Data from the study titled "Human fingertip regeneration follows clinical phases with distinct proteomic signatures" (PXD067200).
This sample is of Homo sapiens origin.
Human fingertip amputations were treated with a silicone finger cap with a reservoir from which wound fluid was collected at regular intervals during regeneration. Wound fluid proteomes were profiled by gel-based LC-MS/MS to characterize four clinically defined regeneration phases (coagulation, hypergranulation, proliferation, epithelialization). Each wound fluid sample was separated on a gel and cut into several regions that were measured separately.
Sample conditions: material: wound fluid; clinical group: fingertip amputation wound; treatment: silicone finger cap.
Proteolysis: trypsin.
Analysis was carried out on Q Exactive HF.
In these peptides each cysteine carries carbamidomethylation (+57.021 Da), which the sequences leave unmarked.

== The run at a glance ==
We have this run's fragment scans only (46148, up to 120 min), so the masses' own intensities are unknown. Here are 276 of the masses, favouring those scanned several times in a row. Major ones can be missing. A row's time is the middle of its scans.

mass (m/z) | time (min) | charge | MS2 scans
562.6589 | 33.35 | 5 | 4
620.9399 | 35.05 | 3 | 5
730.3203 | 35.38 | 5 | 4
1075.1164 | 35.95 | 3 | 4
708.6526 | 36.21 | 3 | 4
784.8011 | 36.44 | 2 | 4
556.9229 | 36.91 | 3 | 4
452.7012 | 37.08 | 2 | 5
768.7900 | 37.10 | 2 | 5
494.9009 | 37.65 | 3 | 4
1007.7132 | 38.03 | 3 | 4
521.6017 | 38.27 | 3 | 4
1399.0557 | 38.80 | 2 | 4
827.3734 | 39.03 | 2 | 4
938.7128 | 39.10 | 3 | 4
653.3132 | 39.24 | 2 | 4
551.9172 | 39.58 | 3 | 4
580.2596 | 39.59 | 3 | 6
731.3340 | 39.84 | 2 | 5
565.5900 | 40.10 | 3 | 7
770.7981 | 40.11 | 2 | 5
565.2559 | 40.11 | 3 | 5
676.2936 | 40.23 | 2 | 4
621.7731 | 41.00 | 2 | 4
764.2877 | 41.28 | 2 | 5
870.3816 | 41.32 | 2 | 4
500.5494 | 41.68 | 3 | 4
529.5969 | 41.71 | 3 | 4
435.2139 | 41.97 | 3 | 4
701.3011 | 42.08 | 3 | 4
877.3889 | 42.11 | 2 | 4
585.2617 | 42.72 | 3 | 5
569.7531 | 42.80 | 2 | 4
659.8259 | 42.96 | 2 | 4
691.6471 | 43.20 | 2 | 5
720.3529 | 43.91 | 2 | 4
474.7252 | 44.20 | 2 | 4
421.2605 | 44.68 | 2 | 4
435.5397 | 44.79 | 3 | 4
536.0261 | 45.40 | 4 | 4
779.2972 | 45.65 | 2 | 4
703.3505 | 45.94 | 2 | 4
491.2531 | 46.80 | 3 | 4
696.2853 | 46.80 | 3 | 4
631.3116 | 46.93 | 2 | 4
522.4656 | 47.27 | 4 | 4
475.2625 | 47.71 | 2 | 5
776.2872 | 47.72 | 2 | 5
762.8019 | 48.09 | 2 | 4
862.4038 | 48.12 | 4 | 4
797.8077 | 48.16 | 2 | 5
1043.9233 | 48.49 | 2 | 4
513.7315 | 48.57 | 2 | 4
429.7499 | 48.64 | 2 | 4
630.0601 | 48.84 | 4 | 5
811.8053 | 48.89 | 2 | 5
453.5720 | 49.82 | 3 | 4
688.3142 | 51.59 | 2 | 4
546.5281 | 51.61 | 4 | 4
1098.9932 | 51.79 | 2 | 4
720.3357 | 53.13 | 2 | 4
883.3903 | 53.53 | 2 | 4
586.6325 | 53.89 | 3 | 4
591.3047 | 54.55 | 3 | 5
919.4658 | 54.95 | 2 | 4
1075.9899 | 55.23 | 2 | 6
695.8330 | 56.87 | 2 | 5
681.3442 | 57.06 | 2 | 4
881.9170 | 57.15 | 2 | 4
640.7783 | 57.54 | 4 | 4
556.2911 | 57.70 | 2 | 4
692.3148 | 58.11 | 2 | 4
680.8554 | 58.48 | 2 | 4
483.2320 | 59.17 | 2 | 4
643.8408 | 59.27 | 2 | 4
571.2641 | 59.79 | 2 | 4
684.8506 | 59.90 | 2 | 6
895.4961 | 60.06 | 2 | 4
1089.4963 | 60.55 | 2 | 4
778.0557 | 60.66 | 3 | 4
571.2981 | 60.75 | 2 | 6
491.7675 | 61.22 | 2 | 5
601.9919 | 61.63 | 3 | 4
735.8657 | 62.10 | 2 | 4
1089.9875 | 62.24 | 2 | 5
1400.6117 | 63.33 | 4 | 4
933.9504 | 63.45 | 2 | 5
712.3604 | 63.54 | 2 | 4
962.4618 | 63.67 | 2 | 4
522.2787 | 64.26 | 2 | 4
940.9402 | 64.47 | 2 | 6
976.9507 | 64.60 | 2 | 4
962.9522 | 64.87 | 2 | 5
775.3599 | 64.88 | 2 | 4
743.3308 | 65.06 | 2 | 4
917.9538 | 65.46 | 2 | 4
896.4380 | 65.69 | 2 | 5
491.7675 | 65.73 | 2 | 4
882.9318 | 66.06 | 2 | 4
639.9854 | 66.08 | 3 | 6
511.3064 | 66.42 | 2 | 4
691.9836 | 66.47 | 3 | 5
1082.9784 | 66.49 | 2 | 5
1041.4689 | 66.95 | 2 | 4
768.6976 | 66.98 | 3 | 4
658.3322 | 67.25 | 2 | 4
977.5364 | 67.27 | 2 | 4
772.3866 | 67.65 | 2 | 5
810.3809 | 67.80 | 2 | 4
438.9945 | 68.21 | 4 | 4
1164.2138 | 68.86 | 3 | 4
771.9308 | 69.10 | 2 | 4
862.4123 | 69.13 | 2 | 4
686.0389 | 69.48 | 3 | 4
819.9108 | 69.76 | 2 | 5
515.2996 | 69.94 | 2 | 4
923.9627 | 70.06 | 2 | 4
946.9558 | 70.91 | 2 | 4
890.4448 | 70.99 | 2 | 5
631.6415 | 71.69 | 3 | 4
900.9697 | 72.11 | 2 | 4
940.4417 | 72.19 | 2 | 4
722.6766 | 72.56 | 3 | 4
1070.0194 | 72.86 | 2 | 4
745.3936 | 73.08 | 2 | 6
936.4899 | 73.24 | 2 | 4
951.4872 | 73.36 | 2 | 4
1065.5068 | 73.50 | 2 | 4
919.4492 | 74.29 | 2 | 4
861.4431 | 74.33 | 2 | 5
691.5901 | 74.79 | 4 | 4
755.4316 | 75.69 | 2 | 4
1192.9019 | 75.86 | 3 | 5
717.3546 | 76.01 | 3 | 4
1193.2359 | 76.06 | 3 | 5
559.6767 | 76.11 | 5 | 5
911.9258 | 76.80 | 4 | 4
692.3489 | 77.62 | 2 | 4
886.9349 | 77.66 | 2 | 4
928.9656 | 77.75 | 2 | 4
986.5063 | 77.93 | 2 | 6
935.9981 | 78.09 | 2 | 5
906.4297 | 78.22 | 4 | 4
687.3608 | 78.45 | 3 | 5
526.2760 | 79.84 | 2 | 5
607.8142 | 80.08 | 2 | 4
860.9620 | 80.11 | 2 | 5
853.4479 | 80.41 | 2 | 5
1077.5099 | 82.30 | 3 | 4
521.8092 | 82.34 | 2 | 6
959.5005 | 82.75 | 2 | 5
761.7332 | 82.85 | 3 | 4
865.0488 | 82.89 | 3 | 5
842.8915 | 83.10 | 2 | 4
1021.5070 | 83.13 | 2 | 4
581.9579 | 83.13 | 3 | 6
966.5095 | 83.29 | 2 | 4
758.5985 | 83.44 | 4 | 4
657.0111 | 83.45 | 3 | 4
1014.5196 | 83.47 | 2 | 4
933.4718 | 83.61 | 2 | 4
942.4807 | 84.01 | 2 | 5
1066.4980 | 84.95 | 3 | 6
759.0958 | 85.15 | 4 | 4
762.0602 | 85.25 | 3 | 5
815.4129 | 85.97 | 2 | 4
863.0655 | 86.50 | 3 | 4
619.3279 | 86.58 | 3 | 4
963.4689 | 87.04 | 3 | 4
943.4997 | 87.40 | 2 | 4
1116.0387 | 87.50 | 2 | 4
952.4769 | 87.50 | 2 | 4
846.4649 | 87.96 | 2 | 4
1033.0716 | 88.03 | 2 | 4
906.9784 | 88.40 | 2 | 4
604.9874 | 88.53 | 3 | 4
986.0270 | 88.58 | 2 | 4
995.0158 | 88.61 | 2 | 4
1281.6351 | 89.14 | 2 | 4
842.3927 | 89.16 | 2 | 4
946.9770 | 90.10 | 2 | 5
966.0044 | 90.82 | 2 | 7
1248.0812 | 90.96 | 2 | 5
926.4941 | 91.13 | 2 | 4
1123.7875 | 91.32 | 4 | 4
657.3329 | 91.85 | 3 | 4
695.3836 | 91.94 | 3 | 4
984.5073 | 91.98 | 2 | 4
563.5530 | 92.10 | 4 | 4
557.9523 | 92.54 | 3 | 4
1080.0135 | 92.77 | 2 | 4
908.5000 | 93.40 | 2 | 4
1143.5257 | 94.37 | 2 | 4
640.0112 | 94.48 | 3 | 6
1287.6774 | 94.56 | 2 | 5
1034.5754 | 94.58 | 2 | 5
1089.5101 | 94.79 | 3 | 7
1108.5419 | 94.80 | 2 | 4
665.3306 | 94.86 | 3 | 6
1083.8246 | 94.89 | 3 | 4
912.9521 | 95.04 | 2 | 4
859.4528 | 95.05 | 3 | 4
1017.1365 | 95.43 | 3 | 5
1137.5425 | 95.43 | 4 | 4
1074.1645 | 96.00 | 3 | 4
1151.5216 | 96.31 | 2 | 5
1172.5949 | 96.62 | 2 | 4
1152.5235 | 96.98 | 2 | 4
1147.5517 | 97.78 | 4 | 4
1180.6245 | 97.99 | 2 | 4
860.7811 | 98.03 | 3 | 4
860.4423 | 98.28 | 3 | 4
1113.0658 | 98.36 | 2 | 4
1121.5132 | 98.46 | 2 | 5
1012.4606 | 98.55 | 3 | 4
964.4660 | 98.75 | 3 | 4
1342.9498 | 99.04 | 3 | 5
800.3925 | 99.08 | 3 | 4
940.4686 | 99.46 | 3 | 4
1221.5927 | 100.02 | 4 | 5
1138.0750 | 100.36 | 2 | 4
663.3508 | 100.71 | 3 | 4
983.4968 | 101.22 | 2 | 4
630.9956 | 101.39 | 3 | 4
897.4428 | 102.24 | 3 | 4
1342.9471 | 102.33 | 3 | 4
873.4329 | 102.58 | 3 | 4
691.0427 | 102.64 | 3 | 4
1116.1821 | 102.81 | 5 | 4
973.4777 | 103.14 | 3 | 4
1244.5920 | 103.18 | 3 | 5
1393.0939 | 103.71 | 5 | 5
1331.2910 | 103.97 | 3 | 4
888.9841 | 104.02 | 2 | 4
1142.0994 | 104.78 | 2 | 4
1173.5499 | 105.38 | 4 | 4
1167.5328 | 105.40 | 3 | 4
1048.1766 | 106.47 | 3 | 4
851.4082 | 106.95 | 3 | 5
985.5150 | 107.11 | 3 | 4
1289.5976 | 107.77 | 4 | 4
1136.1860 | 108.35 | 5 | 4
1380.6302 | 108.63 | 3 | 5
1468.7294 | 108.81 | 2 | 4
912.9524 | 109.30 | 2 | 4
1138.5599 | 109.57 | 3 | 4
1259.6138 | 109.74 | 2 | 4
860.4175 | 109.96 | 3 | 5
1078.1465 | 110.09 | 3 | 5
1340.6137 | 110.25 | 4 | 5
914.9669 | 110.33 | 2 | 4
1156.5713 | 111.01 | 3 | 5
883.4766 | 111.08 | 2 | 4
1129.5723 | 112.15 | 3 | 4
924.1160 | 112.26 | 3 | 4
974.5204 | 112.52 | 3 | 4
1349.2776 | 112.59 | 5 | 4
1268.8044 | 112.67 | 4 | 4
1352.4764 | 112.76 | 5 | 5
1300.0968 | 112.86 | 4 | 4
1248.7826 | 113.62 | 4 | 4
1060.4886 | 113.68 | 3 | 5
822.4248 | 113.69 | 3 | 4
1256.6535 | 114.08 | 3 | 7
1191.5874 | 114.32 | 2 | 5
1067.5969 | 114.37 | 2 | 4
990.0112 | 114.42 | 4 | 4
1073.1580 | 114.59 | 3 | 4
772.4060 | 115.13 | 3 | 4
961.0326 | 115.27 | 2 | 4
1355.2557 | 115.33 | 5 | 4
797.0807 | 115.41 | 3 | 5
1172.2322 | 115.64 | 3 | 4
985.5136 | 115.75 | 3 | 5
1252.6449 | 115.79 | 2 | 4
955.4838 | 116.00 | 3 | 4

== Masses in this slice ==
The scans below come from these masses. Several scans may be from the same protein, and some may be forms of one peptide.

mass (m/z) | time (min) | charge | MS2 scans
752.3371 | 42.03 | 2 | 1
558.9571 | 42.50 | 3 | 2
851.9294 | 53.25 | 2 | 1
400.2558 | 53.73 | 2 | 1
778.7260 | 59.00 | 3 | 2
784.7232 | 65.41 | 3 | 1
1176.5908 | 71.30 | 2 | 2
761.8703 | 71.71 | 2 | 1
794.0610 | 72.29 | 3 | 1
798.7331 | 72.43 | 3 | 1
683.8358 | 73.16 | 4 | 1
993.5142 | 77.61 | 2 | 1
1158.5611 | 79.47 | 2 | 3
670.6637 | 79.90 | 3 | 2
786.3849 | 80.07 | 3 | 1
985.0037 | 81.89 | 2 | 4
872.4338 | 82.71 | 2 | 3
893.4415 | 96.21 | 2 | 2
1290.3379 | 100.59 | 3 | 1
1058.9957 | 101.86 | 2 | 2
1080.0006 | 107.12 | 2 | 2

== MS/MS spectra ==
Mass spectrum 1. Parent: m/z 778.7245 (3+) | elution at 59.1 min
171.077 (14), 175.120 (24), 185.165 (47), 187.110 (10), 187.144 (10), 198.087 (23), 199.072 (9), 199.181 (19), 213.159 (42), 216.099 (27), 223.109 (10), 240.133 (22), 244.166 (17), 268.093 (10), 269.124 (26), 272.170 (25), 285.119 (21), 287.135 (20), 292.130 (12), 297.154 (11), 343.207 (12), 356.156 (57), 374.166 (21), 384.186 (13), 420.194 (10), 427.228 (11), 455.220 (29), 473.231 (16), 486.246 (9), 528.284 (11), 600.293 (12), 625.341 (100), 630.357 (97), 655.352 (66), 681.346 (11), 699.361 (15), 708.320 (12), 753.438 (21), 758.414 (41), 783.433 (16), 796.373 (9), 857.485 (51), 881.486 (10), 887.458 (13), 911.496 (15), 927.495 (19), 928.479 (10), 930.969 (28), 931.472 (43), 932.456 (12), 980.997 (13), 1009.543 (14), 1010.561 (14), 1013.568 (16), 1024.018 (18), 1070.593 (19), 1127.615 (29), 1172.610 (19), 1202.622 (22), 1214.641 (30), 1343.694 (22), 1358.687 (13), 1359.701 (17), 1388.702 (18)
Best candidate: ASQSVS[-18.0106]SYLAWYQQKPGQAPR
Match confidence: 45%
Other candidates: ASQSVSS[-18.0106]YLAWYQQKPGQAPR [45%]
From: Immunoglobulin kappa variable 3D-11 (IGKV3D-11, A0A0A0MRZ8) (or a close relative)
Interpreted peaks (first sequence): y1 at 175.120 | y2 at 272.170 | y3 at 343.207 | y5 at 528.284 | y6 at 625.341 | y7 at 753.438 | y8 at 881.486 | y9 at 1009.543 | y10 at 1172.610 | y11 at 1358.687 | y16²⁺ at 931.472 | y17²⁺ at 980.997 | b3 at 287.135 | b4 at 374.166 | b5 at 473.231 | b17²⁺ at 932.456 | b3-H2O at 269.124 | b4-H2O at 356.156 | b5-H2O at 455.220 | internal QAP at 297.154 | internal QSVS[-18.0106] at 384.186 | y11 iso1 at 1359.701

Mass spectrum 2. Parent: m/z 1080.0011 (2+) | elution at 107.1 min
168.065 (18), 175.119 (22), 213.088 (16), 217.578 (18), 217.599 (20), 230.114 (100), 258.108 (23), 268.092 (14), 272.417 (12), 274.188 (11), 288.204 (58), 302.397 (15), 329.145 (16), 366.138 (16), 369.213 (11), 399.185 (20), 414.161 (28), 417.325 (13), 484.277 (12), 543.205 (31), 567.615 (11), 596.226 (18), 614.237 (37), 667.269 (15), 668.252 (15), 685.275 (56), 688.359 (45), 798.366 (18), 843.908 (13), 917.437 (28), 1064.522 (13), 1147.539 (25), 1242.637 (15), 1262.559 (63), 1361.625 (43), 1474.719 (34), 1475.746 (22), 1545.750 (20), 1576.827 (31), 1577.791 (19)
Best candidate: [+42.0106]-DQQEAALVDMVNDGVEDLR
Match confidence: 50%
From: Glutathione S-transferase P (GSTP1, P09211), if the peptide is right
Interpreted peaks: y1 at 175.119 | y2 at 288.204 | y6 at 688.359 | y8 at 917.437 | y10 at 1147.539 | y11 at 1262.559 | y12 at 1361.625 | y13 at 1474.719 | y14 at 1545.750 | b3 at 414.161 | b4 at 543.205 | b5 at 614.237 | b6 at 685.275 | b7 at 798.366 | b2-H2O at 268.092 | b5-H2O at 596.226 | b6-H2O at 667.269 | b6-NH3 at 668.252 | a2 at 258.108 | internal QEA at 329.145

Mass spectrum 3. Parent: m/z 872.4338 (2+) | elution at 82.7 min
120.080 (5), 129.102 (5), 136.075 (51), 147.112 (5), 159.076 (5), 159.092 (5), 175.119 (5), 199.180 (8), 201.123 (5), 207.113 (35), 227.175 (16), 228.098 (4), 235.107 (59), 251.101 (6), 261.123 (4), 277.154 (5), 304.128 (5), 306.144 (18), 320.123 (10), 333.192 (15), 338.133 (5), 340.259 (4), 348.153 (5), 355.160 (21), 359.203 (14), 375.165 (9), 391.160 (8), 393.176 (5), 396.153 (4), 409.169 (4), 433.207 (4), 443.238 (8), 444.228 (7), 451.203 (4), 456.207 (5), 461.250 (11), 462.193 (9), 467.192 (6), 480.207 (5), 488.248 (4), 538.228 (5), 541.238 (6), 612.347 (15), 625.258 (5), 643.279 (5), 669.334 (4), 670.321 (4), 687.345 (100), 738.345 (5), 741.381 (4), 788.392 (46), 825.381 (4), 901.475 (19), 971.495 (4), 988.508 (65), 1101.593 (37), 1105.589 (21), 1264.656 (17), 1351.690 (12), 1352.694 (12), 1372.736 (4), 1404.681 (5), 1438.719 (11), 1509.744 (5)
Best candidate: YAASSYLSLTPEQWK
Match confidence: 99%
From: Immunoglobulin lambda constant 2 (IGLC2, P0DOY2) (or a close relative)
Interpreted peaks: y1 at 147.112 | y2 at 333.192 | y3 at 461.250 | y5 at 687.345 | y6 at 788.392 | y7 at 901.475 | y8 at 988.508 | y9 at 1101.593 | y10 at 1264.656 | y11 at 1351.690 | y12 at 1438.719 | y13 at 1509.744 | b2 at 235.107 | b3 at 306.144 | b4 at 393.176 | b5 at 480.207 | y1-H2O at 129.102 | y3-H2O at 443.238 | y3-NH3 at 444.228 | y5-H2O at 669.334 | y5-NH3 at 670.321 | b4-H2O at 375.165 | b5-H2O at 462.193 | b6-H2O at 625.258 | b7-H2O at 738.345 | b8-H2O at 825.381 | a2 at 207.113 | internal AS at 159.076 | internal LS at 201.123 | internal SY at 251.101 | internal YL at 277.154 | internal SSY-H2O at 320.123 | internal SSY at 338.133 | internal PEQ at 355.160 | internal ASSY at 409.169 | internal TPEQ at 456.207 | internal PEQW at 541.238 | Imm-Y at 136.075 | Imm-W at 159.092 | y11 iso1 at 1352.694

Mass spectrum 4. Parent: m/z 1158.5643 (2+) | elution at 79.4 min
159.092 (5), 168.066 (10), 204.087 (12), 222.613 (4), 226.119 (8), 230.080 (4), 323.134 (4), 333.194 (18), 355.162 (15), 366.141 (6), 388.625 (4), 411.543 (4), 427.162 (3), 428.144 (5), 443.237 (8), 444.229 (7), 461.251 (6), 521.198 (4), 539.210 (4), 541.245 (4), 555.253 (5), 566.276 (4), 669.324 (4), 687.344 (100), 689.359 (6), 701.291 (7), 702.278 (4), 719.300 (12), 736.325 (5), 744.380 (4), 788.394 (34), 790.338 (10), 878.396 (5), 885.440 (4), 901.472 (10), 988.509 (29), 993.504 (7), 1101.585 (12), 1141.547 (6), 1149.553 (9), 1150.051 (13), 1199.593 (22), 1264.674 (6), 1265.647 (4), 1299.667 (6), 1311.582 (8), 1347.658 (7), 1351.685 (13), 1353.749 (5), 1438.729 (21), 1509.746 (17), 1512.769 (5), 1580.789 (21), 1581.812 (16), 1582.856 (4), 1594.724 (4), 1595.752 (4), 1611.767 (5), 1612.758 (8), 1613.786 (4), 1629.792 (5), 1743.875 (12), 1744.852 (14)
Relative to scan 3, this peptide measures about 572.26 Da heavier. The peaks in common include that scan's y6, y7, y8, y9, y10, y11, y12 and y13. Moved by the same mass: scan 3's b3 to 878.396 (b8 here).
Best candidate: QSN[+0.9840]NKYAASSYLSLTPEQWK
Match confidence: 90%
Other candidates: QSNN[+0.9840]KYAASSYLSLTPEQWK [5%]
From: Immunoglobulin lambda constant 2 (IGLC2, P0DOY2) (or a close relative)
Interpreted peaks (first sequence): y2 at 333.194 | y3 at 461.251 | y5 at 687.344 | y6 at 788.394 | y7 at 901.472 | y8 at 988.509 | y9 at 1101.585 | y10 at 1264.674 | y11 at 1351.685 | y12 at 1438.729 | y13 at 1509.746 | y14 at 1580.789 | y15 at 1743.875 | y17²⁺ at 993.504 | b6 at 736.325 | b8 at 878.396 | b15 at 1629.792 | y3-H2O at 443.237 | y3-NH3 at 444.229 | y5-H2O at 669.324 | b4-H2O at 427.162 | b4-NH3 at 428.144 | b5-H2O at 555.253 | b6-NH3 at 719.300 | b7-NH3 at 790.338 | b12-NH3 at 1311.582 | b15-H2O at 1611.767 | b15-NH3 at 1612.758 | parent-H2O²⁺ at 1149.553 | parent-NH3²⁺ at 1150.051 | internal PEQ at 355.162 | Imm-W at 159.092

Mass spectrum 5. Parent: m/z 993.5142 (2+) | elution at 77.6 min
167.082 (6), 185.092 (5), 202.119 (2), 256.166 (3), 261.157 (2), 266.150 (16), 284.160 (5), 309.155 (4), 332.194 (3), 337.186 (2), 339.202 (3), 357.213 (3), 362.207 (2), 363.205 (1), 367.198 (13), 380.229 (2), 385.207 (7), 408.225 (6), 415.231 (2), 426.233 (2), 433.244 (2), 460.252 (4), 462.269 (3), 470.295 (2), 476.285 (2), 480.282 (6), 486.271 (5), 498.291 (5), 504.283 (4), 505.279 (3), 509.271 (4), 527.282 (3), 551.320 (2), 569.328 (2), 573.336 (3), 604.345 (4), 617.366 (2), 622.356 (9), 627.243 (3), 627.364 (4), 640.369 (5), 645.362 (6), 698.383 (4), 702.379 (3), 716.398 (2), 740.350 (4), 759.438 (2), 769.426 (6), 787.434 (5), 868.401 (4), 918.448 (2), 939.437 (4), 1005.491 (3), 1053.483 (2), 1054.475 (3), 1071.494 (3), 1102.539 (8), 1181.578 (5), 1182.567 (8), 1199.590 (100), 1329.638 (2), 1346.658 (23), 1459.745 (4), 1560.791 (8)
Best candidate: AAPSVTLFPPSSEELQANK
Match confidence: 99%
From: Immunoglobulin lambda constant 2 (IGLC2, P0DOY2) (or a close relative)
Interpreted peaks: y2 at 261.157 | y3 at 332.194 | y4 at 460.252 | y5 at 573.336 | y6 at 702.379 | y8 at 918.448 | y9 at 1005.491 | y10 at 1102.539 | y11 at 1199.590 | y12 at 1346.658 | y13 at 1459.745 | y14 at 1560.791 | b5 at 426.233 | b6 at 527.282 | b7 at 640.369 | b8 at 787.434 | y11-H2O at 1181.578 | y11-NH3 at 1182.567 | y12-NH3 at 1329.638 | b4-H2O at 309.155 | b5-H2O at 408.225 | b6-H2O at 509.271 | b7-H2O at 622.356 | b8-H2O at 769.426 | a8 at 759.438 | internal PS-H2O at 167.082 | internal PS at 185.092 | internal PSV-H2O at 266.150 | internal PSV at 284.160 | internal TLF at 362.207 | internal PSVT at 385.207 | internal PSVTL at 498.291 | internal PSVTLF at 645.362

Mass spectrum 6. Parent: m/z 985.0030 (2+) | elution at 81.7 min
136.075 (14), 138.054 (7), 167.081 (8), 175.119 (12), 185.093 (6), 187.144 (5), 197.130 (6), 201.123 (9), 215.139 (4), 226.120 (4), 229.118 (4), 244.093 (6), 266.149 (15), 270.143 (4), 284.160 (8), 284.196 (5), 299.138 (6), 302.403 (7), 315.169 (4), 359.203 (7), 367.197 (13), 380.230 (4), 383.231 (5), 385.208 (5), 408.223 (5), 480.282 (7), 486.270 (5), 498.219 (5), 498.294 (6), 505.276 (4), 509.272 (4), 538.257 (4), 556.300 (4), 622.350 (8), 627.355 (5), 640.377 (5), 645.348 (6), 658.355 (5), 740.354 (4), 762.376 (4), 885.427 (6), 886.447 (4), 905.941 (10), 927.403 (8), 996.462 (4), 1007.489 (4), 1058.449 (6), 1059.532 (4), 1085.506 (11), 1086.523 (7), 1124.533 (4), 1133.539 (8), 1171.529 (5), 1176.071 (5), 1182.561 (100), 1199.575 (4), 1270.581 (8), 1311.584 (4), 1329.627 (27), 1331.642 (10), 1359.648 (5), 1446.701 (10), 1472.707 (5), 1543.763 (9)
Best candidate: AAPSVTLFPPSSEELQAN[-17.0265]K
Match confidence: 35%
From: Immunoglobulin lambda constant 2 (IGLC2, P0DOY2) (or a close relative), if the peptide is right
Interpreted peaks: y3 at 315.169 | y5 at 556.300 | y10 at 1085.506 | y11 at 1182.561 | y12 at 1329.627 | y14 at 1543.763 | y2-H2O at 226.120 | b5-H2O at 408.223 | b6-H2O at 509.272 | b7-H2O at 622.350 | internal PSV-H2O at 266.149 | internal PSV at 284.160 | internal PSVT at 385.208 | internal PPSSE at 498.219 | internal PSVTL at 498.294

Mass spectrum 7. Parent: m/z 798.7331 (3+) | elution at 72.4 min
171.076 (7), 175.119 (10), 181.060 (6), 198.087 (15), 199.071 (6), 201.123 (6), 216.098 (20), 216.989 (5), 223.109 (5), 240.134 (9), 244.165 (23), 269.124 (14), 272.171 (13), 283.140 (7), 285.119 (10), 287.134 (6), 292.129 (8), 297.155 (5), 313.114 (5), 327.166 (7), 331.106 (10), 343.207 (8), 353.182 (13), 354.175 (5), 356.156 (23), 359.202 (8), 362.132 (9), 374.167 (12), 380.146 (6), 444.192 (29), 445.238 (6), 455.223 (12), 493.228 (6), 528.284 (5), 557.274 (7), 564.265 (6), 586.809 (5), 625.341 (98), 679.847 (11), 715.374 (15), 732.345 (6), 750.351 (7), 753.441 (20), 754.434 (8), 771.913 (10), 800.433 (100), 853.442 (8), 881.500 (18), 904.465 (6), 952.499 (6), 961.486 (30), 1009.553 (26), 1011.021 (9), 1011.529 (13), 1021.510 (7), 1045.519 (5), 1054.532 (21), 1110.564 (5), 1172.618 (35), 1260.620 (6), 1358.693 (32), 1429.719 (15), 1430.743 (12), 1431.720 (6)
Best candidate: no confident match

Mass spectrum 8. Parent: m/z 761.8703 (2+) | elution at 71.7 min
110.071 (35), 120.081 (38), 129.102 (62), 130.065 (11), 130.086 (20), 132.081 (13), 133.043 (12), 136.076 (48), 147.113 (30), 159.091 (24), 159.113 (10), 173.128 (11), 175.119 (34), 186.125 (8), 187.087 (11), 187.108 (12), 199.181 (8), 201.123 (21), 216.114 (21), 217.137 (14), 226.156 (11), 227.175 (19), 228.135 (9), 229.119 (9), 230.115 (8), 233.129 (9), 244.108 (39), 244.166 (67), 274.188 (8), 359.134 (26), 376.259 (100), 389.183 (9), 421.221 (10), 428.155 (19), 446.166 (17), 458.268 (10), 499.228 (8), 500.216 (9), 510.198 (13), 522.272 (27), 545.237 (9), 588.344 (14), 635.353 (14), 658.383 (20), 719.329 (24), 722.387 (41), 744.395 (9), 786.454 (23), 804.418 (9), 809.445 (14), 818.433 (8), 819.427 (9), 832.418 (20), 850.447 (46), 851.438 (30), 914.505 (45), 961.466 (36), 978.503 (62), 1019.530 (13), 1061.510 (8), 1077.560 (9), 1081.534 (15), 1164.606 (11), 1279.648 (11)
Best candidate: GWDSVQQSITM[+15.9949]VR
Match confidence: 99%
From: Mast cell-expressed membrane protein 1 (MCEMP1, Q8IX19)
Interpreted peaks: y1 at 175.119 | y2 at 274.188 | y3 at 421.221 | y4 at 522.272 | y5 at 635.353 | y6 at 722.387 | y7 at 850.447 | y8 at 978.503 | y9 at 1077.560 | y10 at 1164.606 | y11 at 1279.648 | b2 at 244.108 | b3 at 359.134 | b4 at 446.166 | b5 at 545.237 | y8-CH4SO at 914.505 | y8-NH3 at 961.466 | b4-H2O at 428.155 | a2 at 216.114 | Imm-W at 159.091

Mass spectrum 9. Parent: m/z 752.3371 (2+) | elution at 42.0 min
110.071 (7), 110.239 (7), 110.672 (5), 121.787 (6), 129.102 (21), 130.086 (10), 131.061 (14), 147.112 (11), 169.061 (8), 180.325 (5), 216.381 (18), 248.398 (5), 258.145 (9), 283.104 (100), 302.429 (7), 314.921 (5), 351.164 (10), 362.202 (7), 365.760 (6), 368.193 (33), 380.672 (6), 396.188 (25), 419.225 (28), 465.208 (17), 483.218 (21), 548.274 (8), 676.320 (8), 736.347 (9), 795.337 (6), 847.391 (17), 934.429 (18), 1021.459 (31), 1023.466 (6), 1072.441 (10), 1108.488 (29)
Best candidate: [-17.0265]-QGNLSSSGNQEGSQK
Match confidence: 99%
From: Filaggrin-2 (FLG2, Q5D862)
Interpreted peaks: y1 at 147.112 | y3 at 362.202 | y4 at 419.225 | y5 at 548.274 | y6 at 676.320 | y8 at 847.391 | y9 at 934.429 | y10 at 1021.459 | y11 at 1108.488 | b2 at 169.061 | b3 at 283.104 | b4 at 396.188 | b5 at 483.218 | y1-H2O at 129.102 | y1-NH3 at 130.086 | y2-NH3 at 258.145 | b5-H2O at 465.208 | a4 at 368.193

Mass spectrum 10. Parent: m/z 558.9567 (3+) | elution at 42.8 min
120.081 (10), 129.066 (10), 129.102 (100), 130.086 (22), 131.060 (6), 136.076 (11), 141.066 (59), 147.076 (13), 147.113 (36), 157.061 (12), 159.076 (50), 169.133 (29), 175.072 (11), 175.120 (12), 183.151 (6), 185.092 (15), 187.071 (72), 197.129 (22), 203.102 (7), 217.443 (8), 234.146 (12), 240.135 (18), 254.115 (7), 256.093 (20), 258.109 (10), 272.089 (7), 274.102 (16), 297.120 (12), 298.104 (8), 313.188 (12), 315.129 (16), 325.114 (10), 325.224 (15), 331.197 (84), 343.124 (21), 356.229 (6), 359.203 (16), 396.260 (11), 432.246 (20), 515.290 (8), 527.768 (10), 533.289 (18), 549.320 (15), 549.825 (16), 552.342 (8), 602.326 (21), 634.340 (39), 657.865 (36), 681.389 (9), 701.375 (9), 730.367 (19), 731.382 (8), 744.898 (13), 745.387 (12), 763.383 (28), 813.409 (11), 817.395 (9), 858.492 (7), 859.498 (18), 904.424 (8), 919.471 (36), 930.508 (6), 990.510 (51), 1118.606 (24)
Best candidate: ADSSPVKAGVETTTPSK
Match confidence: 99%
From: Immunoglobulin lambda constant 2 (IGLC2, P0DOY2) (or a close relative)
Interpreted peaks: y1 at 147.113 | y2 at 234.146 | y3 at 331.197 | y4 at 432.246 | y5 at 533.289 | y6 at 634.340 | y7 at 763.383 | y9 at 919.471 | y10 at 990.510 | y11 at 1118.606 | y13²⁺ at 657.865 | y14²⁺ at 701.375 | y15²⁺ at 744.898 | b2 at 187.071 | b3 at 274.102 | b9 at 813.409 | y1-H2O at 129.102 | y1-NH3 at 130.086 | y3-H2O at 313.188 | b3-H2O at 256.093 | b4-H2O at 343.124 | a2 at 159.076 | internal AG at 129.066 | internal SS-CO at 147.076 | internal SS-H2O at 157.061 | internal PV-CO at 169.133 | internal SS at 175.072 | internal SP at 185.092 | internal PV at 197.129 | internal TT at 203.102 | internal PVK at 325.224 | internal VKAG at 356.229 | internal PVKA at 396.260

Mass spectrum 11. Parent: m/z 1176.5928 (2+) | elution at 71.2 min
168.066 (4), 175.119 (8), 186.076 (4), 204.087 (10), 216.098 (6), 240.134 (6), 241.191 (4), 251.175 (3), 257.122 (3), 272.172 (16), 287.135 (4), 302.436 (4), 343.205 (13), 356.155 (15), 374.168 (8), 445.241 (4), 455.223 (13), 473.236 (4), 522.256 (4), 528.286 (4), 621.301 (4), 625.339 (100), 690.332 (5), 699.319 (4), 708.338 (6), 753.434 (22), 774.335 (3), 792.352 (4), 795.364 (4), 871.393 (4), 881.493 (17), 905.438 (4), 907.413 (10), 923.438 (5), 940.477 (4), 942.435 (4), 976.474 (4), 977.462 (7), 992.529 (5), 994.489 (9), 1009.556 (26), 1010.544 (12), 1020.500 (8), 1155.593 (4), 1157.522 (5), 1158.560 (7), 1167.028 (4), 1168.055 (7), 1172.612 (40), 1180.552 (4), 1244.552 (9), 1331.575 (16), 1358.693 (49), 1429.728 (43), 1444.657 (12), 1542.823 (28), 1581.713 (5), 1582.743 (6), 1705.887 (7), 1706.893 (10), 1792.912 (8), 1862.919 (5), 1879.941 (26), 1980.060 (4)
Best candidate: ASQSVSSYLAWYQQKPGQAPR
Match confidence: 99%
From: Immunoglobulin kappa variable 3D-11 (IGKV3D-11, A0A0A0MRZ8) (or a close relative)
Interpreted peaks: y1 at 175.119 | y2 at 272.172 | y3 at 343.205 | y5 at 528.286 | y6 at 625.339 | y7 at 753.434 | y8 at 881.493 | y9 at 1009.556 | y10 at 1172.612 | y11 at 1358.693 | y12 at 1429.728 | y13 at 1542.823 | y14 at 1705.887 | y15 at 1792.912 | y16 at 1879.941 | y16²⁺ at 940.477 | b3 at 287.135 | b4 at 374.168 | b5 at 473.236 | b9 at 923.438 | b10 at 994.489 | b11 at 1180.552 | y9-NH3 at 992.529 | y10-NH3 at 1155.593 | y16-NH3 at 1862.919 | b4-H2O at 356.155 | b5-H2O at 455.223 | b8-H2O at 792.352 | b9-H2O at 905.438 | b10-H2O at 976.474 | b10-NH3 at 977.462 | b14-H2O at 1581.713 | b14-NH3 at 1582.743 | a5 at 445.241 | parent-NH3²⁺ at 1168.055 | internal SQ at 216.098 | internal QQ at 257.122 | y14 iso1 at 1706.893

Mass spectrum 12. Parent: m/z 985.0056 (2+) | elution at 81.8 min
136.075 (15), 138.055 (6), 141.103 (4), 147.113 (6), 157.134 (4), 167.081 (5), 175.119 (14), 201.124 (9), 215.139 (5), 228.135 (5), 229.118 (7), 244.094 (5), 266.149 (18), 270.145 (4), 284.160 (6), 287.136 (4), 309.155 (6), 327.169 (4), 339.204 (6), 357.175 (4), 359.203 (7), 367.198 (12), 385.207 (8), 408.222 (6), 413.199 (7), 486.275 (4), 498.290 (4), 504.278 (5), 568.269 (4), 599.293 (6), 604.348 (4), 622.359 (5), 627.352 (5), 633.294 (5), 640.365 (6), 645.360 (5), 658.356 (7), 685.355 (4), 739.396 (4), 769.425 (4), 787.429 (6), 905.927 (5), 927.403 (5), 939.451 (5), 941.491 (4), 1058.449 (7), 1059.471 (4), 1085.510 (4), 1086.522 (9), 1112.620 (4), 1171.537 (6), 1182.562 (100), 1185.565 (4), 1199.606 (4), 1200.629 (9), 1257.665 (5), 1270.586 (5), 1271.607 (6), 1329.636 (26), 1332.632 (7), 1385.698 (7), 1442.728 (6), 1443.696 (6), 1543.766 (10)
Best candidate: AAPSVTLFPPSSEELQAN[-17.0265]K
Match confidence: 25%
Other candidates: AAPSVTLFPPSSEELQ[-17.0265]ANK [15%]
From: Immunoglobulin lambda constant 2 (IGLC2, P0DOY2) (or a close relative), if the peptide is right
Interpreted peaks (first sequence): y1 at 147.113 | y6 at 685.355 | y10 at 1085.510 | y11 at 1182.562 | y12 at 1329.636 | y13 at 1442.728 | y14 at 1543.766 | b4 at 327.169 | b7 at 640.365 | b8 at 787.429 | b4-H2O at 309.155 | b5-H2O at 408.222 | b7-H2O at 622.359 | b8-H2O at 769.425 | internal PSV-H2O at 266.149 | internal PSV at 284.160 | internal PSVT at 385.207 | internal PSVTL at 498.290 | internal PSVTLF at 645.360

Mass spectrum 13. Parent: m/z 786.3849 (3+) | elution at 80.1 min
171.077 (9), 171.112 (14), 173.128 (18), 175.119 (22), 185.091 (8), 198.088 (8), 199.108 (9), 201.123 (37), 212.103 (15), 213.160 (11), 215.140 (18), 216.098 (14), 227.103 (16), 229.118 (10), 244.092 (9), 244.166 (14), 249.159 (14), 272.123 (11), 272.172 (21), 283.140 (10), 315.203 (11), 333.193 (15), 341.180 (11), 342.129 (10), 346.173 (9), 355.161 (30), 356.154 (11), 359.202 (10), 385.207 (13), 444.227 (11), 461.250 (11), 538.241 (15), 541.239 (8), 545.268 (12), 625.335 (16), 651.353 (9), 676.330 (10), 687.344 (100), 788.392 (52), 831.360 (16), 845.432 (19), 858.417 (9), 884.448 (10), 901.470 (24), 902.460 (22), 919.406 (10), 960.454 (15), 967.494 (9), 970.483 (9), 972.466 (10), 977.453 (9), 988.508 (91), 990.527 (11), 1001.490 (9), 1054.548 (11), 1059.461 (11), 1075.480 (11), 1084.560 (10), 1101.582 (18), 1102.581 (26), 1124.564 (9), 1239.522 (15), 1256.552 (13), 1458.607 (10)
Best candidate: unassigned

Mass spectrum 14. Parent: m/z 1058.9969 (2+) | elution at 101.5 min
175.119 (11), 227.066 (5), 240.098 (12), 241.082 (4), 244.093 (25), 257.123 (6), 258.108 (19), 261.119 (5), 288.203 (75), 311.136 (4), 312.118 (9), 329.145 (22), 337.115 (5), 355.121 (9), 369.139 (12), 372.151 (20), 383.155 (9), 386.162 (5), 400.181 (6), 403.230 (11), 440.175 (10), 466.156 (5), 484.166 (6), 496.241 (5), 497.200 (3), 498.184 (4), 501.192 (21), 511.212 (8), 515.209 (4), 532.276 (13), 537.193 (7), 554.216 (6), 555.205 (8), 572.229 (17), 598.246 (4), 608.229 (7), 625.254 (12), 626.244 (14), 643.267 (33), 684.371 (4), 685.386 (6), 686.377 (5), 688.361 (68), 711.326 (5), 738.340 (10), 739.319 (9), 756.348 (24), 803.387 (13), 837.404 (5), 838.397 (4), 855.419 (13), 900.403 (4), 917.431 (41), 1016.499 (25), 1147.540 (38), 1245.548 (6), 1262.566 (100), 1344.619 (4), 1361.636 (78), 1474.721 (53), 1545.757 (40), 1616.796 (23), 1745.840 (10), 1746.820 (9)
Best candidate: DQQEAALVDMVNDGVEDLR
Match confidence: 99%
From: Glutathione S-transferase P (GSTP1, P09211)
Interpreted peaks: y1 at 175.119 | y2 at 288.203 | y3 at 403.230 | y4 at 532.276 | y6 at 688.361 | y7 at 803.387 | y8 at 917.431 | y9 at 1016.499 | y10 at 1147.540 | y11 at 1262.566 | y12 at 1361.636 | y13 at 1474.721 | y14 at 1545.757 | y15 at 1616.796 | y16 at 1745.840 | b2 at 244.093 | b3 at 372.151 | b4 at 501.192 | b5 at 572.229 | b6 at 643.267 | b7 at 756.348 | b8 at 855.419 | y8-NH3 at 900.403 | y11-NH3 at 1245.548 | y12-NH3 at 1344.619 | b2-NH3 at 227.066 | b3-NH3 at 355.121 | b4-NH3 at 484.166 | b5-H2O at 554.216 | b5-NH3 at 555.205 | b6-H2O at 625.254 | b6-NH3 at 626.244 | b7-H2O at 738.340 | b7-NH3 at 739.319 | b8-H2O at 837.404 | b8-NH3 at 838.397 | internal QE-H2O at 240.098 | internal QQ at 257.123 | internal QE at 258.108 | internal QEA-H2O at 311.136 | internal QEA at 329.145 | internal QEAA at 400.181

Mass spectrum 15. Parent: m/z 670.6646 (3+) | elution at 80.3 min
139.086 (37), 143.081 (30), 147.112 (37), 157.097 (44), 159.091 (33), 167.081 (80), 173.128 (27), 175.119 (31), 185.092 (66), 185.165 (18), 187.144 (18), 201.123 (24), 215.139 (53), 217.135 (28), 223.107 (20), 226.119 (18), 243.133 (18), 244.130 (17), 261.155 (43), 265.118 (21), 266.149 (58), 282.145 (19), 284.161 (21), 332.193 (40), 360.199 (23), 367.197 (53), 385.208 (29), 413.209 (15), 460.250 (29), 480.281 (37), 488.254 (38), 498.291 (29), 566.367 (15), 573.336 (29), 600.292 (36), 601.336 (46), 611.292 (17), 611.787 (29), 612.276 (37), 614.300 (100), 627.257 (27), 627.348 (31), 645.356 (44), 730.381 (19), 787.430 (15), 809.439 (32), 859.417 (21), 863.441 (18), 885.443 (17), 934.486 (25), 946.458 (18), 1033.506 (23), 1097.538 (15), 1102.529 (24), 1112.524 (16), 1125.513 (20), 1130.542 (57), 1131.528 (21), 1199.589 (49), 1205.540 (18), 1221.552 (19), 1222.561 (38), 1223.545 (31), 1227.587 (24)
Best candidate: AAPSVTLFPPSSEELQANK and an aluminium ion in place of three protons (+23.958 Da), position not fixed by the fragments
Match confidence: 40%
From: Immunoglobulin lambda constant 2 (IGLC2, P0DOY2) (or a close relative), if the peptide is right
Interpreted peaks: y1 at 147.112 | y2 at 261.155 | y3 at 332.193 | y4 at 460.250 | y5 at 573.336 | y11 at 1223.545 | y11²⁺ at 612.276 | b2 at 143.081 | b8 at 787.430 | y2-NH3 at 244.130 | y11-H2O at 1205.540

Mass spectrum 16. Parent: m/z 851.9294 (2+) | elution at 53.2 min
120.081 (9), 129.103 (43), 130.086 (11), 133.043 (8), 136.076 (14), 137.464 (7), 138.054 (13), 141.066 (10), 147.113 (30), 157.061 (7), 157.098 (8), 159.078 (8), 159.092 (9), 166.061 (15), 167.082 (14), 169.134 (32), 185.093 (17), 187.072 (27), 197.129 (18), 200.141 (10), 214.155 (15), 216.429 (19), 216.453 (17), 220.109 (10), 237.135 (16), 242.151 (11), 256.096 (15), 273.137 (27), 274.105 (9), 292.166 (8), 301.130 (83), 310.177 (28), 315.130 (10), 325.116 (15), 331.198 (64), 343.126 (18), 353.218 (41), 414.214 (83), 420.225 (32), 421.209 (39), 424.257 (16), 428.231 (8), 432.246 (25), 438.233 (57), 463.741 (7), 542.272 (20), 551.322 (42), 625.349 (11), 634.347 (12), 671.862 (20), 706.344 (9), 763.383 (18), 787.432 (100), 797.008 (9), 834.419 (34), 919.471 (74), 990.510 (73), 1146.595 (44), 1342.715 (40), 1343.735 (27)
Compared with scan 10, this peptide measures about 28.00 Da heavier. Shared peaks include scan 10's b3, y1, y3, y4, y6, y7, y9 and y10. Shifted by that mass, divided by the ion's charge: scan 10's y11 to 1146.595, y13²⁺ to 671.862.
Best candidate: ADSSPVK[+27.9949]AGVETTTPSK
Match confidence: 90%
From: Immunoglobulin lambda constant 2 (IGLC2, P0DOY2) (or a close relative)
Interpreted peaks: y1 at 147.113 | y3 at 331.198 | y4 at 432.246 | y6 at 634.347 | y7 at 763.383 | y9 at 919.471 | y10 at 990.510 | y11 at 1146.595 | y13 at 1342.715 | y13²⁺ at 671.862 | b2 at 187.072 | b3 at 274.105 | b9²⁺ at 421.209 | y1-H2O at 129.103 | y1-NH3 at 130.086 | b3-H2O at 256.096 | b4-H2O at 343.126 | a2 at 159.078 | internal PVK[+27.9949] at 353.218 | internal PVK[+27.9949]A at 424.257

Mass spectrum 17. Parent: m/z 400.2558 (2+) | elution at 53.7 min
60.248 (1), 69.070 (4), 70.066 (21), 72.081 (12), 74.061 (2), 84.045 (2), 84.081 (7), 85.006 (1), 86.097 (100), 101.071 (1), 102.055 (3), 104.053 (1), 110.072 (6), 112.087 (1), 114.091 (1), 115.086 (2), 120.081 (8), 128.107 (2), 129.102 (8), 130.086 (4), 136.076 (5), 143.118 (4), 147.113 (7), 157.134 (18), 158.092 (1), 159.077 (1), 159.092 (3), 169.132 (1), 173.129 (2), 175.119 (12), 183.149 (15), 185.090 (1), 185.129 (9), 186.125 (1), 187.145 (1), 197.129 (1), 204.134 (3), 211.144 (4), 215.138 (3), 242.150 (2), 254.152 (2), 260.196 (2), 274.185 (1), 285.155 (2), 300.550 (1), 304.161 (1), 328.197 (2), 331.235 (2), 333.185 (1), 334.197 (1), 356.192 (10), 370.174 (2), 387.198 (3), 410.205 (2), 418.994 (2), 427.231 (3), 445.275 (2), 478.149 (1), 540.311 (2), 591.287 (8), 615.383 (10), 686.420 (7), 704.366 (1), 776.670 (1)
Best candidate: IAQNIIK
Match confidence: 98%
From: Nuclear receptor ROR-beta (RORB, Q92753)
Interpreted peaks: y1 at 147.113 | y2 at 260.196 | y5 at 615.383 | y6 at 686.420 | b2 at 185.129 | b4 at 427.231 | b5 at 540.311 | y1-H2O at 129.102 | y1-NH3 at 130.086 | b4-NH3 at 410.205 | a2 at 157.134 | internal QNI at 356.192 | Imm-Q-NH3 at 84.045 | Imm-K-NH3 at 84.081 | Imm-L/I at 86.097 | Imm-Q at 101.071

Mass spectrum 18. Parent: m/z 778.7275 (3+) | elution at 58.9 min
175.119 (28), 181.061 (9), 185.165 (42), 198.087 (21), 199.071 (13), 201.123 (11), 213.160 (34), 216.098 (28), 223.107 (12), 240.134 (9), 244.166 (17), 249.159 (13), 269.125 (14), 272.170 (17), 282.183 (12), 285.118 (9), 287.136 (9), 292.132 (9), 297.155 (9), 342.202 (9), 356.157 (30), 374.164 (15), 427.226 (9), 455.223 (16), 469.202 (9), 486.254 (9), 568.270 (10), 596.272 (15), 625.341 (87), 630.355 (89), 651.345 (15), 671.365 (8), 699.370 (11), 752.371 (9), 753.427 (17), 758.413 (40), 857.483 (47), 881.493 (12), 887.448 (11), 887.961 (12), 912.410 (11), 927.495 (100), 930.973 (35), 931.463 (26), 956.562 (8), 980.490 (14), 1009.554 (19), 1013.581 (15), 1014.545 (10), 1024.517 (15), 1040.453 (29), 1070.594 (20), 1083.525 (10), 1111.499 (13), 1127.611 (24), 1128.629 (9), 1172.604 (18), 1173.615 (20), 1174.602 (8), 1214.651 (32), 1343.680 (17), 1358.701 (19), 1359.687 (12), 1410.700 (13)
Relative to scan 11, this peptide measures about 18.01 Da lighter. Shared peaks include that scan's y1, y2, y6, y7, y8, y9, y10 and y11. Shifted by that mass, divided by the ion's charge: scan 11's y16²⁺ to 931.463.
Best candidate: ASQSVSS[-18.0106]YLAWYQQKPGQAPR
Match confidence: 75%
Other candidates: ASQSVS[-18.0106]SYLAWYQQKPGQAPR [10%]
From: Immunoglobulin kappa variable 3D-11 (IGKV3D-11, A0A0A0MRZ8) (or a close relative)
Interpreted peaks (first sequence): y1 at 175.119 | y2 at 272.170 | y6 at 625.341 | y7 at 753.427 | y8 at 881.493 | y9 at 1009.554 | y10 at 1172.604 | y11 at 1358.701 | y15²⁺ at 887.961 | y16²⁺ at 931.463 | y18²⁺ at 1024.517 | b3 at 287.136 | b4 at 374.164 | b3-H2O at 269.125 | b4-H2O at 356.157 | b5-H2O at 455.223 | internal QAP at 297.155 | y10 iso1 at 1173.615

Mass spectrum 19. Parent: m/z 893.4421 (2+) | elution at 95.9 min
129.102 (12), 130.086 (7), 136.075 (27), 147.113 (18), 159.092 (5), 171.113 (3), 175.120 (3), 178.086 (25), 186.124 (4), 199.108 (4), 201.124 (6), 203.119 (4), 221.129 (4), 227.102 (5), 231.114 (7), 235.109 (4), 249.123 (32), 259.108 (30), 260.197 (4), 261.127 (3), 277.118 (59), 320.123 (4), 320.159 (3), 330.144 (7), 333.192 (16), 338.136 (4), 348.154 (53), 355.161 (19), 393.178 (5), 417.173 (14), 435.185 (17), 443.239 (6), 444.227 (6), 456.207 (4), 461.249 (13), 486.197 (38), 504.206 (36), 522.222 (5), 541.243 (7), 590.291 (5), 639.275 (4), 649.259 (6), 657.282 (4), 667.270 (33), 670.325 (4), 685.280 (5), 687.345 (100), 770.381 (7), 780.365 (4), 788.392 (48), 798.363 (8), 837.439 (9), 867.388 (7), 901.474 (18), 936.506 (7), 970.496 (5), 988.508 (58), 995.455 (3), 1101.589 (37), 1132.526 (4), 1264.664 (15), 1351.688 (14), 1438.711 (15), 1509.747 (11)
Relative to scan 3, this peptide measures about 42.02 Da heavier. Recurring here: that scan's y6, y7, y8, y9, y10, y11, y12 and y13. Moved by the same mass: scan 3's b2 to 277.118, b3 to 348.154, b4 to 435.185, b5 to 522.222.
Best candidate: [+42.0106]-YAASSYLSLTPEQWK
Match confidence: 85%
From: Immunoglobulin lambda constant 2 (IGLC2, P0DOY2) (or a close relative)
Interpreted peaks: y1 at 147.113 | y2 at 333.192 | y3 at 461.249 | y4 at 590.291 | y5 at 687.345 | y6 at 788.392 | y7 at 901.474 | y8 at 988.508 | y9 at 1101.589 | y10 at 1264.664 | y11 at 1351.688 | y12 at 1438.711 | y13 at 1509.747 | b2 at 277.118 | b3 at 348.154 | b4 at 435.185 | b5 at 522.222 | b6 at 685.280 | b7 at 798.363 | y1-H2O at 129.102 | y1-NH3 at 130.086 | y3-H2O at 443.239 | y3-NH3 at 444.227 | y5-NH3 at 670.325 | y6-H2O at 770.381 | y8-H2O at 970.496 | b2-H2O at 259.108 | b3-H2O at 330.144 | b4-H2O at 417.173 | b5-H2O at 504.206 | b6-H2O at 667.270 | b8-H2O at 867.388 | a1 at 178.086 | a2 at 249.123 | a3 at 320.159 | a6 at 657.282 | internal TP-CO at 171.113 | internal TP at 199.108 | internal LS at 201.124 | internal PE at 227.102 | internal SSY-H2O at 320.123 | internal SSY at 338.136 | internal PEQ at 355.161 | internal TPEQ at 456.207 | internal PEQW at 541.243 | Imm-Y at 136.075 | Imm-W at 159.092

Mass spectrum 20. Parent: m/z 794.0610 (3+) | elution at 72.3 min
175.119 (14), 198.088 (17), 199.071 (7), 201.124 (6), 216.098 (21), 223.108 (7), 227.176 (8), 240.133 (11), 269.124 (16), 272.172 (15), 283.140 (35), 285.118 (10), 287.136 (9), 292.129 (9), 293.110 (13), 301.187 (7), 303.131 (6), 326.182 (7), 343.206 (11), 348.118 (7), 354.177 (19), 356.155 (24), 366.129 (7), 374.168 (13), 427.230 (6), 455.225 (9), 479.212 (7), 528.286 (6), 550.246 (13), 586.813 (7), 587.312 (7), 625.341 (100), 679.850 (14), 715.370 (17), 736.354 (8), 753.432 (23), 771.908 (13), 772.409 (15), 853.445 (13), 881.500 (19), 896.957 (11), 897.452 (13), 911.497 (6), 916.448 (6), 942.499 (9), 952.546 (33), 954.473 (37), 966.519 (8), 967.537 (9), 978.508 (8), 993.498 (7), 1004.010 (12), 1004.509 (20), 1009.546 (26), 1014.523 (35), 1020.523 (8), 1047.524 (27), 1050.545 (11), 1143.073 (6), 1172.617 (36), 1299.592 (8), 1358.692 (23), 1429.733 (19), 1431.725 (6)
Compared with scan 11, the neutral mass is about 27.99 Da heavier. Shared peaks include that scan's y5, y6, y7, y8, y9, y10, y11 and y12. Moved by the same mass, divided by the ion's charge: scan 11's y16²⁺ to 954.473.
Best candidate: ASQSVS[+27.9949]SYLAWYQQKPGQAPR
Match confidence: 80%
Other candidates: ASQSVSS[+27.9949]YLAWYQQKPGQAPR [5%]
From: Immunoglobulin kappa variable 3D-11 (IGKV3D-11, A0A0A0MRZ8) (or a close relative)
Interpreted peaks (first sequence): y1 at 175.119 | y2 at 272.172 | y3 at 343.206 | y5 at 528.286 | y6 at 625.341 | y7 at 753.432 | y8 at 881.500 | y9 at 1009.546 | y10 at 1172.617 | y10²⁺ at 586.813 | y11 at 1358.692 | y11²⁺ at 679.850 | y12 at 1429.733 | y12²⁺ at 715.370 | y13²⁺ at 771.908 | y14²⁺ at 853.445 | y15²⁺ at 896.957 | y16²⁺ at 954.473 | y17²⁺ at 1004.010 | y18²⁺ at 1047.524 | b3 at 287.136 | b4 at 374.168 | y3-NH3 at 326.182 | b3-H2O at 269.124 | b4-H2O at 356.155 | b5-H2O at 455.225 | internal SQ-H2O at 198.088 | internal SQ at 216.098 | internal PGQ at 283.140 | internal SQS-H2O at 285.118 | internal YQ at 292.129 | internal SQS at 303.131 | internal S[+27.9949]SY-H2O at 348.118 | internal PGQA at 354.177 | internal S[+27.9949]SY at 366.129 | internal S[+27.9949]SYL at 479.212 | y10²⁺ iso1 at 587.312 | y13²⁺ iso1 at 772.409 | y15²⁺ iso1 at 897.452 | y17²⁺ iso1 at 1004.509

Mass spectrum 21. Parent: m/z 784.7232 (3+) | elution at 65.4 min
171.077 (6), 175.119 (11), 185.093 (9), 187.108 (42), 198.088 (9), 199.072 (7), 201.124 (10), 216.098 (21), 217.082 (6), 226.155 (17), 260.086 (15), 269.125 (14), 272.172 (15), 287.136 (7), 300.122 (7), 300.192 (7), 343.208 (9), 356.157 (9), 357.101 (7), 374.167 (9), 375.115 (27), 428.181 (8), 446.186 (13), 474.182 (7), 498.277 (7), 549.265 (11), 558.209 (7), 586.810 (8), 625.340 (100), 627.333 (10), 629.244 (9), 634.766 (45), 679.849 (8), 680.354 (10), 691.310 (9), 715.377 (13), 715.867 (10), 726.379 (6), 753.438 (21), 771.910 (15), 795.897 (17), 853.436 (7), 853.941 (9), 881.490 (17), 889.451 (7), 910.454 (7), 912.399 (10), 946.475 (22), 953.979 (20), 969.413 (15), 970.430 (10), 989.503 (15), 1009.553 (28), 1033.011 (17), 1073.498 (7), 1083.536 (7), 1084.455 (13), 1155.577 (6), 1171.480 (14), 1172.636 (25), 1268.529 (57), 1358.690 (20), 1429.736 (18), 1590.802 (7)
The same neutral mass as scan 11, at another charge, but 6 min earlier. Shared peaks include that scan's y3, y6, y7, y8, y9, y10, y11 and y12.
Best candidate: ASQSVSSYLAWYQQKPGQAPR
Match confidence: 90%
From: Immunoglobulin kappa variable 3D-11 (IGKV3D-11, A0A0A0MRZ8) (or a close relative)
Interpreted peaks: y1 at 175.119 | y2 at 272.172 | y3 at 343.208 | y6 at 625.340 | y7 at 753.438 | y8 at 881.490 | y9 at 1009.553 | y10 at 1172.636 | y10²⁺ at 586.810 | y11 at 1358.690 | y11²⁺ at 679.849 | y12 at 1429.736 | y12²⁺ at 715.377 | y13²⁺ at 771.910 | y14²⁺ at 853.436 | b3 at 287.136 | b4 at 374.167 | y10-NH3 at 1155.577 | b3-H2O at 269.125 | b4-H2O at 356.157 | y11²⁺ iso1 at 680.354 | y14²⁺ iso1 at 853.941

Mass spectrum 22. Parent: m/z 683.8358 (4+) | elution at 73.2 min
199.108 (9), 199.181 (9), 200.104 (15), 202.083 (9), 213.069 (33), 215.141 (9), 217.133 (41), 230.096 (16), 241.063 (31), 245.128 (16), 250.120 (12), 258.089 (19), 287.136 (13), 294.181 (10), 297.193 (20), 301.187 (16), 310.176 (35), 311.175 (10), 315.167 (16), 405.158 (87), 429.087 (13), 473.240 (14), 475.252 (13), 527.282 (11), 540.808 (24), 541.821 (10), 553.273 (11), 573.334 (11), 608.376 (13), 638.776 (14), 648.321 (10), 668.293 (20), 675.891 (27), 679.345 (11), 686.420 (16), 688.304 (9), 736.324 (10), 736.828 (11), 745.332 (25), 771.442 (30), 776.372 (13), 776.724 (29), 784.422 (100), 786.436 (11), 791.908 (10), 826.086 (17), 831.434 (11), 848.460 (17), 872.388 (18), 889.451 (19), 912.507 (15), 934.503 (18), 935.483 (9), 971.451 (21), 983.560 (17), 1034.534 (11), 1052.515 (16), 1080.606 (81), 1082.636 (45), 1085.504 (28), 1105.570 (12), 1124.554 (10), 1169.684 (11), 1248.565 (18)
Best candidate: CPFPSRPDN[+0.9840]GFVNYPAKPTLYYK
Match confidence: 75%
From: Beta-2-glycoprotein 1 (APOH, P02749), if the peptide is right
Interpreted peaks: y2 at 310.176 | y3 at 473.240 | y6 at 784.422 | y7 at 912.507 | y8 at 983.560 | y9 at 1080.606 | y9²⁺ at 540.808 | y20³⁺ at 776.724 | b2 at 258.089 | b3 at 405.158 | b6 at 745.332 | b11²⁺ at 638.776 | b12²⁺ at 688.304 | b13-H2O²⁺ at 736.324 | b13-NH3²⁺ at 736.828 | a2 at 230.096 | parent-H2O⁴⁺ at 679.345 | internal PT at 199.108 | internal TL at 215.141 | internal PF-CO at 217.133 | internal PF at 245.128 | internal PAK at 297.193 | internal PTLY at 475.252 | internal PSRPD at 553.273 | internal PAKPTL at 608.376 | internal PSRPDN[+0.9840] at 668.293

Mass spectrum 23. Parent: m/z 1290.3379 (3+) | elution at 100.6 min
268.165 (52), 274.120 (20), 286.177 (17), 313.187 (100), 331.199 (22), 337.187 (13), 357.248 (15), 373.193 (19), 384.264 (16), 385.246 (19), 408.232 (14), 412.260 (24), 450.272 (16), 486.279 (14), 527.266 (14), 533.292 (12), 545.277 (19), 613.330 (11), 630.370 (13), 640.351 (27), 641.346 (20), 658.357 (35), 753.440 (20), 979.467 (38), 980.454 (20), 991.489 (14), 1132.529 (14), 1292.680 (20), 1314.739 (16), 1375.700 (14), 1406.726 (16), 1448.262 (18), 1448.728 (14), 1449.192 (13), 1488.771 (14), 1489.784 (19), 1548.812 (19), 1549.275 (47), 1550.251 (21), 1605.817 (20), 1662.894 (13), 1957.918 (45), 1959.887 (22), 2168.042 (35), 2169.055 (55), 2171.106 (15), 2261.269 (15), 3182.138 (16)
Best candidate: ATLVCLISDFYPGAVTVAWKADSSPVKAGVETTTPSK with an M+2 precursor
Match confidence: 90%
From: Immunoglobulin lambda constant 2 (IGLC2, P0DOY2) (or a close relative)
Interpreted peaks: y3 at 331.199 | y5 at 533.292 | y13 at 1314.739 | y15 at 1488.771 | y26²⁺ at 1292.680 | b3 at 286.177 | b4 at 385.246 | b5 at 545.277 | b6 at 658.357 | y3-H2O at 313.187 | y7-H2O²⁺ at 373.193 | b3-H2O at 268.165 | b5-H2O at 527.266 | b6-H2O at 640.351 | b7-H2O at 753.440 | a6 at 630.370 | internal SPVK at 412.260 | internal LVCL at 486.279 | y15 iso1 at 1489.784

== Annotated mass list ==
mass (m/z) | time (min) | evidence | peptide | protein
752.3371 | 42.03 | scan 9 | [-17.0265]-QGNLSSSGNQEGSQK | FLG2
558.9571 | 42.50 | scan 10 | ADSSPVKAGVETTTPSK | IGLC2 (or a close relative)
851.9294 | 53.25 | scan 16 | ADSSPVK[+27.9949]AGVETTTPSK | IGLC2 (or a close relative)
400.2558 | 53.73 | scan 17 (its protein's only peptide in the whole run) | IAQNIIK | RORB (rests on one peptide)
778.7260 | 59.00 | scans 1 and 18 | ASQSVSS[-18.0106]YLAWYQQKPGQAPR (site uncertain) | IGKV3D-11 (or a close relative)
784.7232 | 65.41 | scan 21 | ASQSVSSYLAWYQQKPGQAPR | IGKV3D-11 (or a close relative)
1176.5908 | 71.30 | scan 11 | ASQSVSSYLAWYQQKPGQAPR | IGKV3D-11 (or a close relative)
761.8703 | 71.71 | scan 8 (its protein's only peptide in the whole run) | GWDSVQQSITM[+15.9949]VR | MCEMP1 (rests on one peptide)
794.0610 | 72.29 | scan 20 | ASQSVS[+27.9949]SYLAWYQQKPGQAPR (site uncertain) | IGKV3D-11 (or a close relative)
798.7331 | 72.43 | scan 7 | unknown | -
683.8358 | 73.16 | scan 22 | CPFPSRPDN[+0.9840]GFVNYPAKPTLYYK (uncertain) | APOH, if the peptide is right
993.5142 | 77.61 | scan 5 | AAPSVTLFPPSSEELQANK | IGLC2 (or a close relative)
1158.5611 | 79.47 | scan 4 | QSN[+0.9840]NKYAASSYLSLTPEQWK (site uncertain) | IGLC2 (or a close relative)
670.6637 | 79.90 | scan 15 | AAPSVTLFPPSSEELQANK + an aluminium ion in place of three protons (+23.958 Da) (site open) (only a guess) | IGLC2 (or a close relative), if the peptide is right
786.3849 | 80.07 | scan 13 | unknown | -
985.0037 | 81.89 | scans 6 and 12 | AAPSVTLFPPSSEELQAN[-17.0265]K (only a guess) | IGLC2 (or a close relative), if the peptide is right
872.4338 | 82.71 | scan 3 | YAASSYLSLTPEQWK | IGLC2 (or a close relative)
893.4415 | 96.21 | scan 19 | [+42.0106]-YAASSYLSLTPEQWK | IGLC2 (or a close relative)
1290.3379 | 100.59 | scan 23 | ATLVCLISDFYPGAVTVAWKADSSPVKAGVETTTPSK with an M+2 precursor | IGLC2 (or a close relative)
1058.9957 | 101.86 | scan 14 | DQQEAALVDMVNDGVEDLR | GSTP1
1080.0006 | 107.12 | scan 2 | [+42.0106]-DQQEAALVDMVNDGVEDLR (only a guess) | GSTP1, if the peptide is right

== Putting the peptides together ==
- Scans 3, 4, 5, 10, 16, 19 and 23: 5 peptides of Immunoglobulin lambda constant 2 (IGLC2, P0DOY2). These scans cover residues 5-80 of its 106 residues. Each could also come from a close relative. Scans 6, 12 and 15 may belong here too.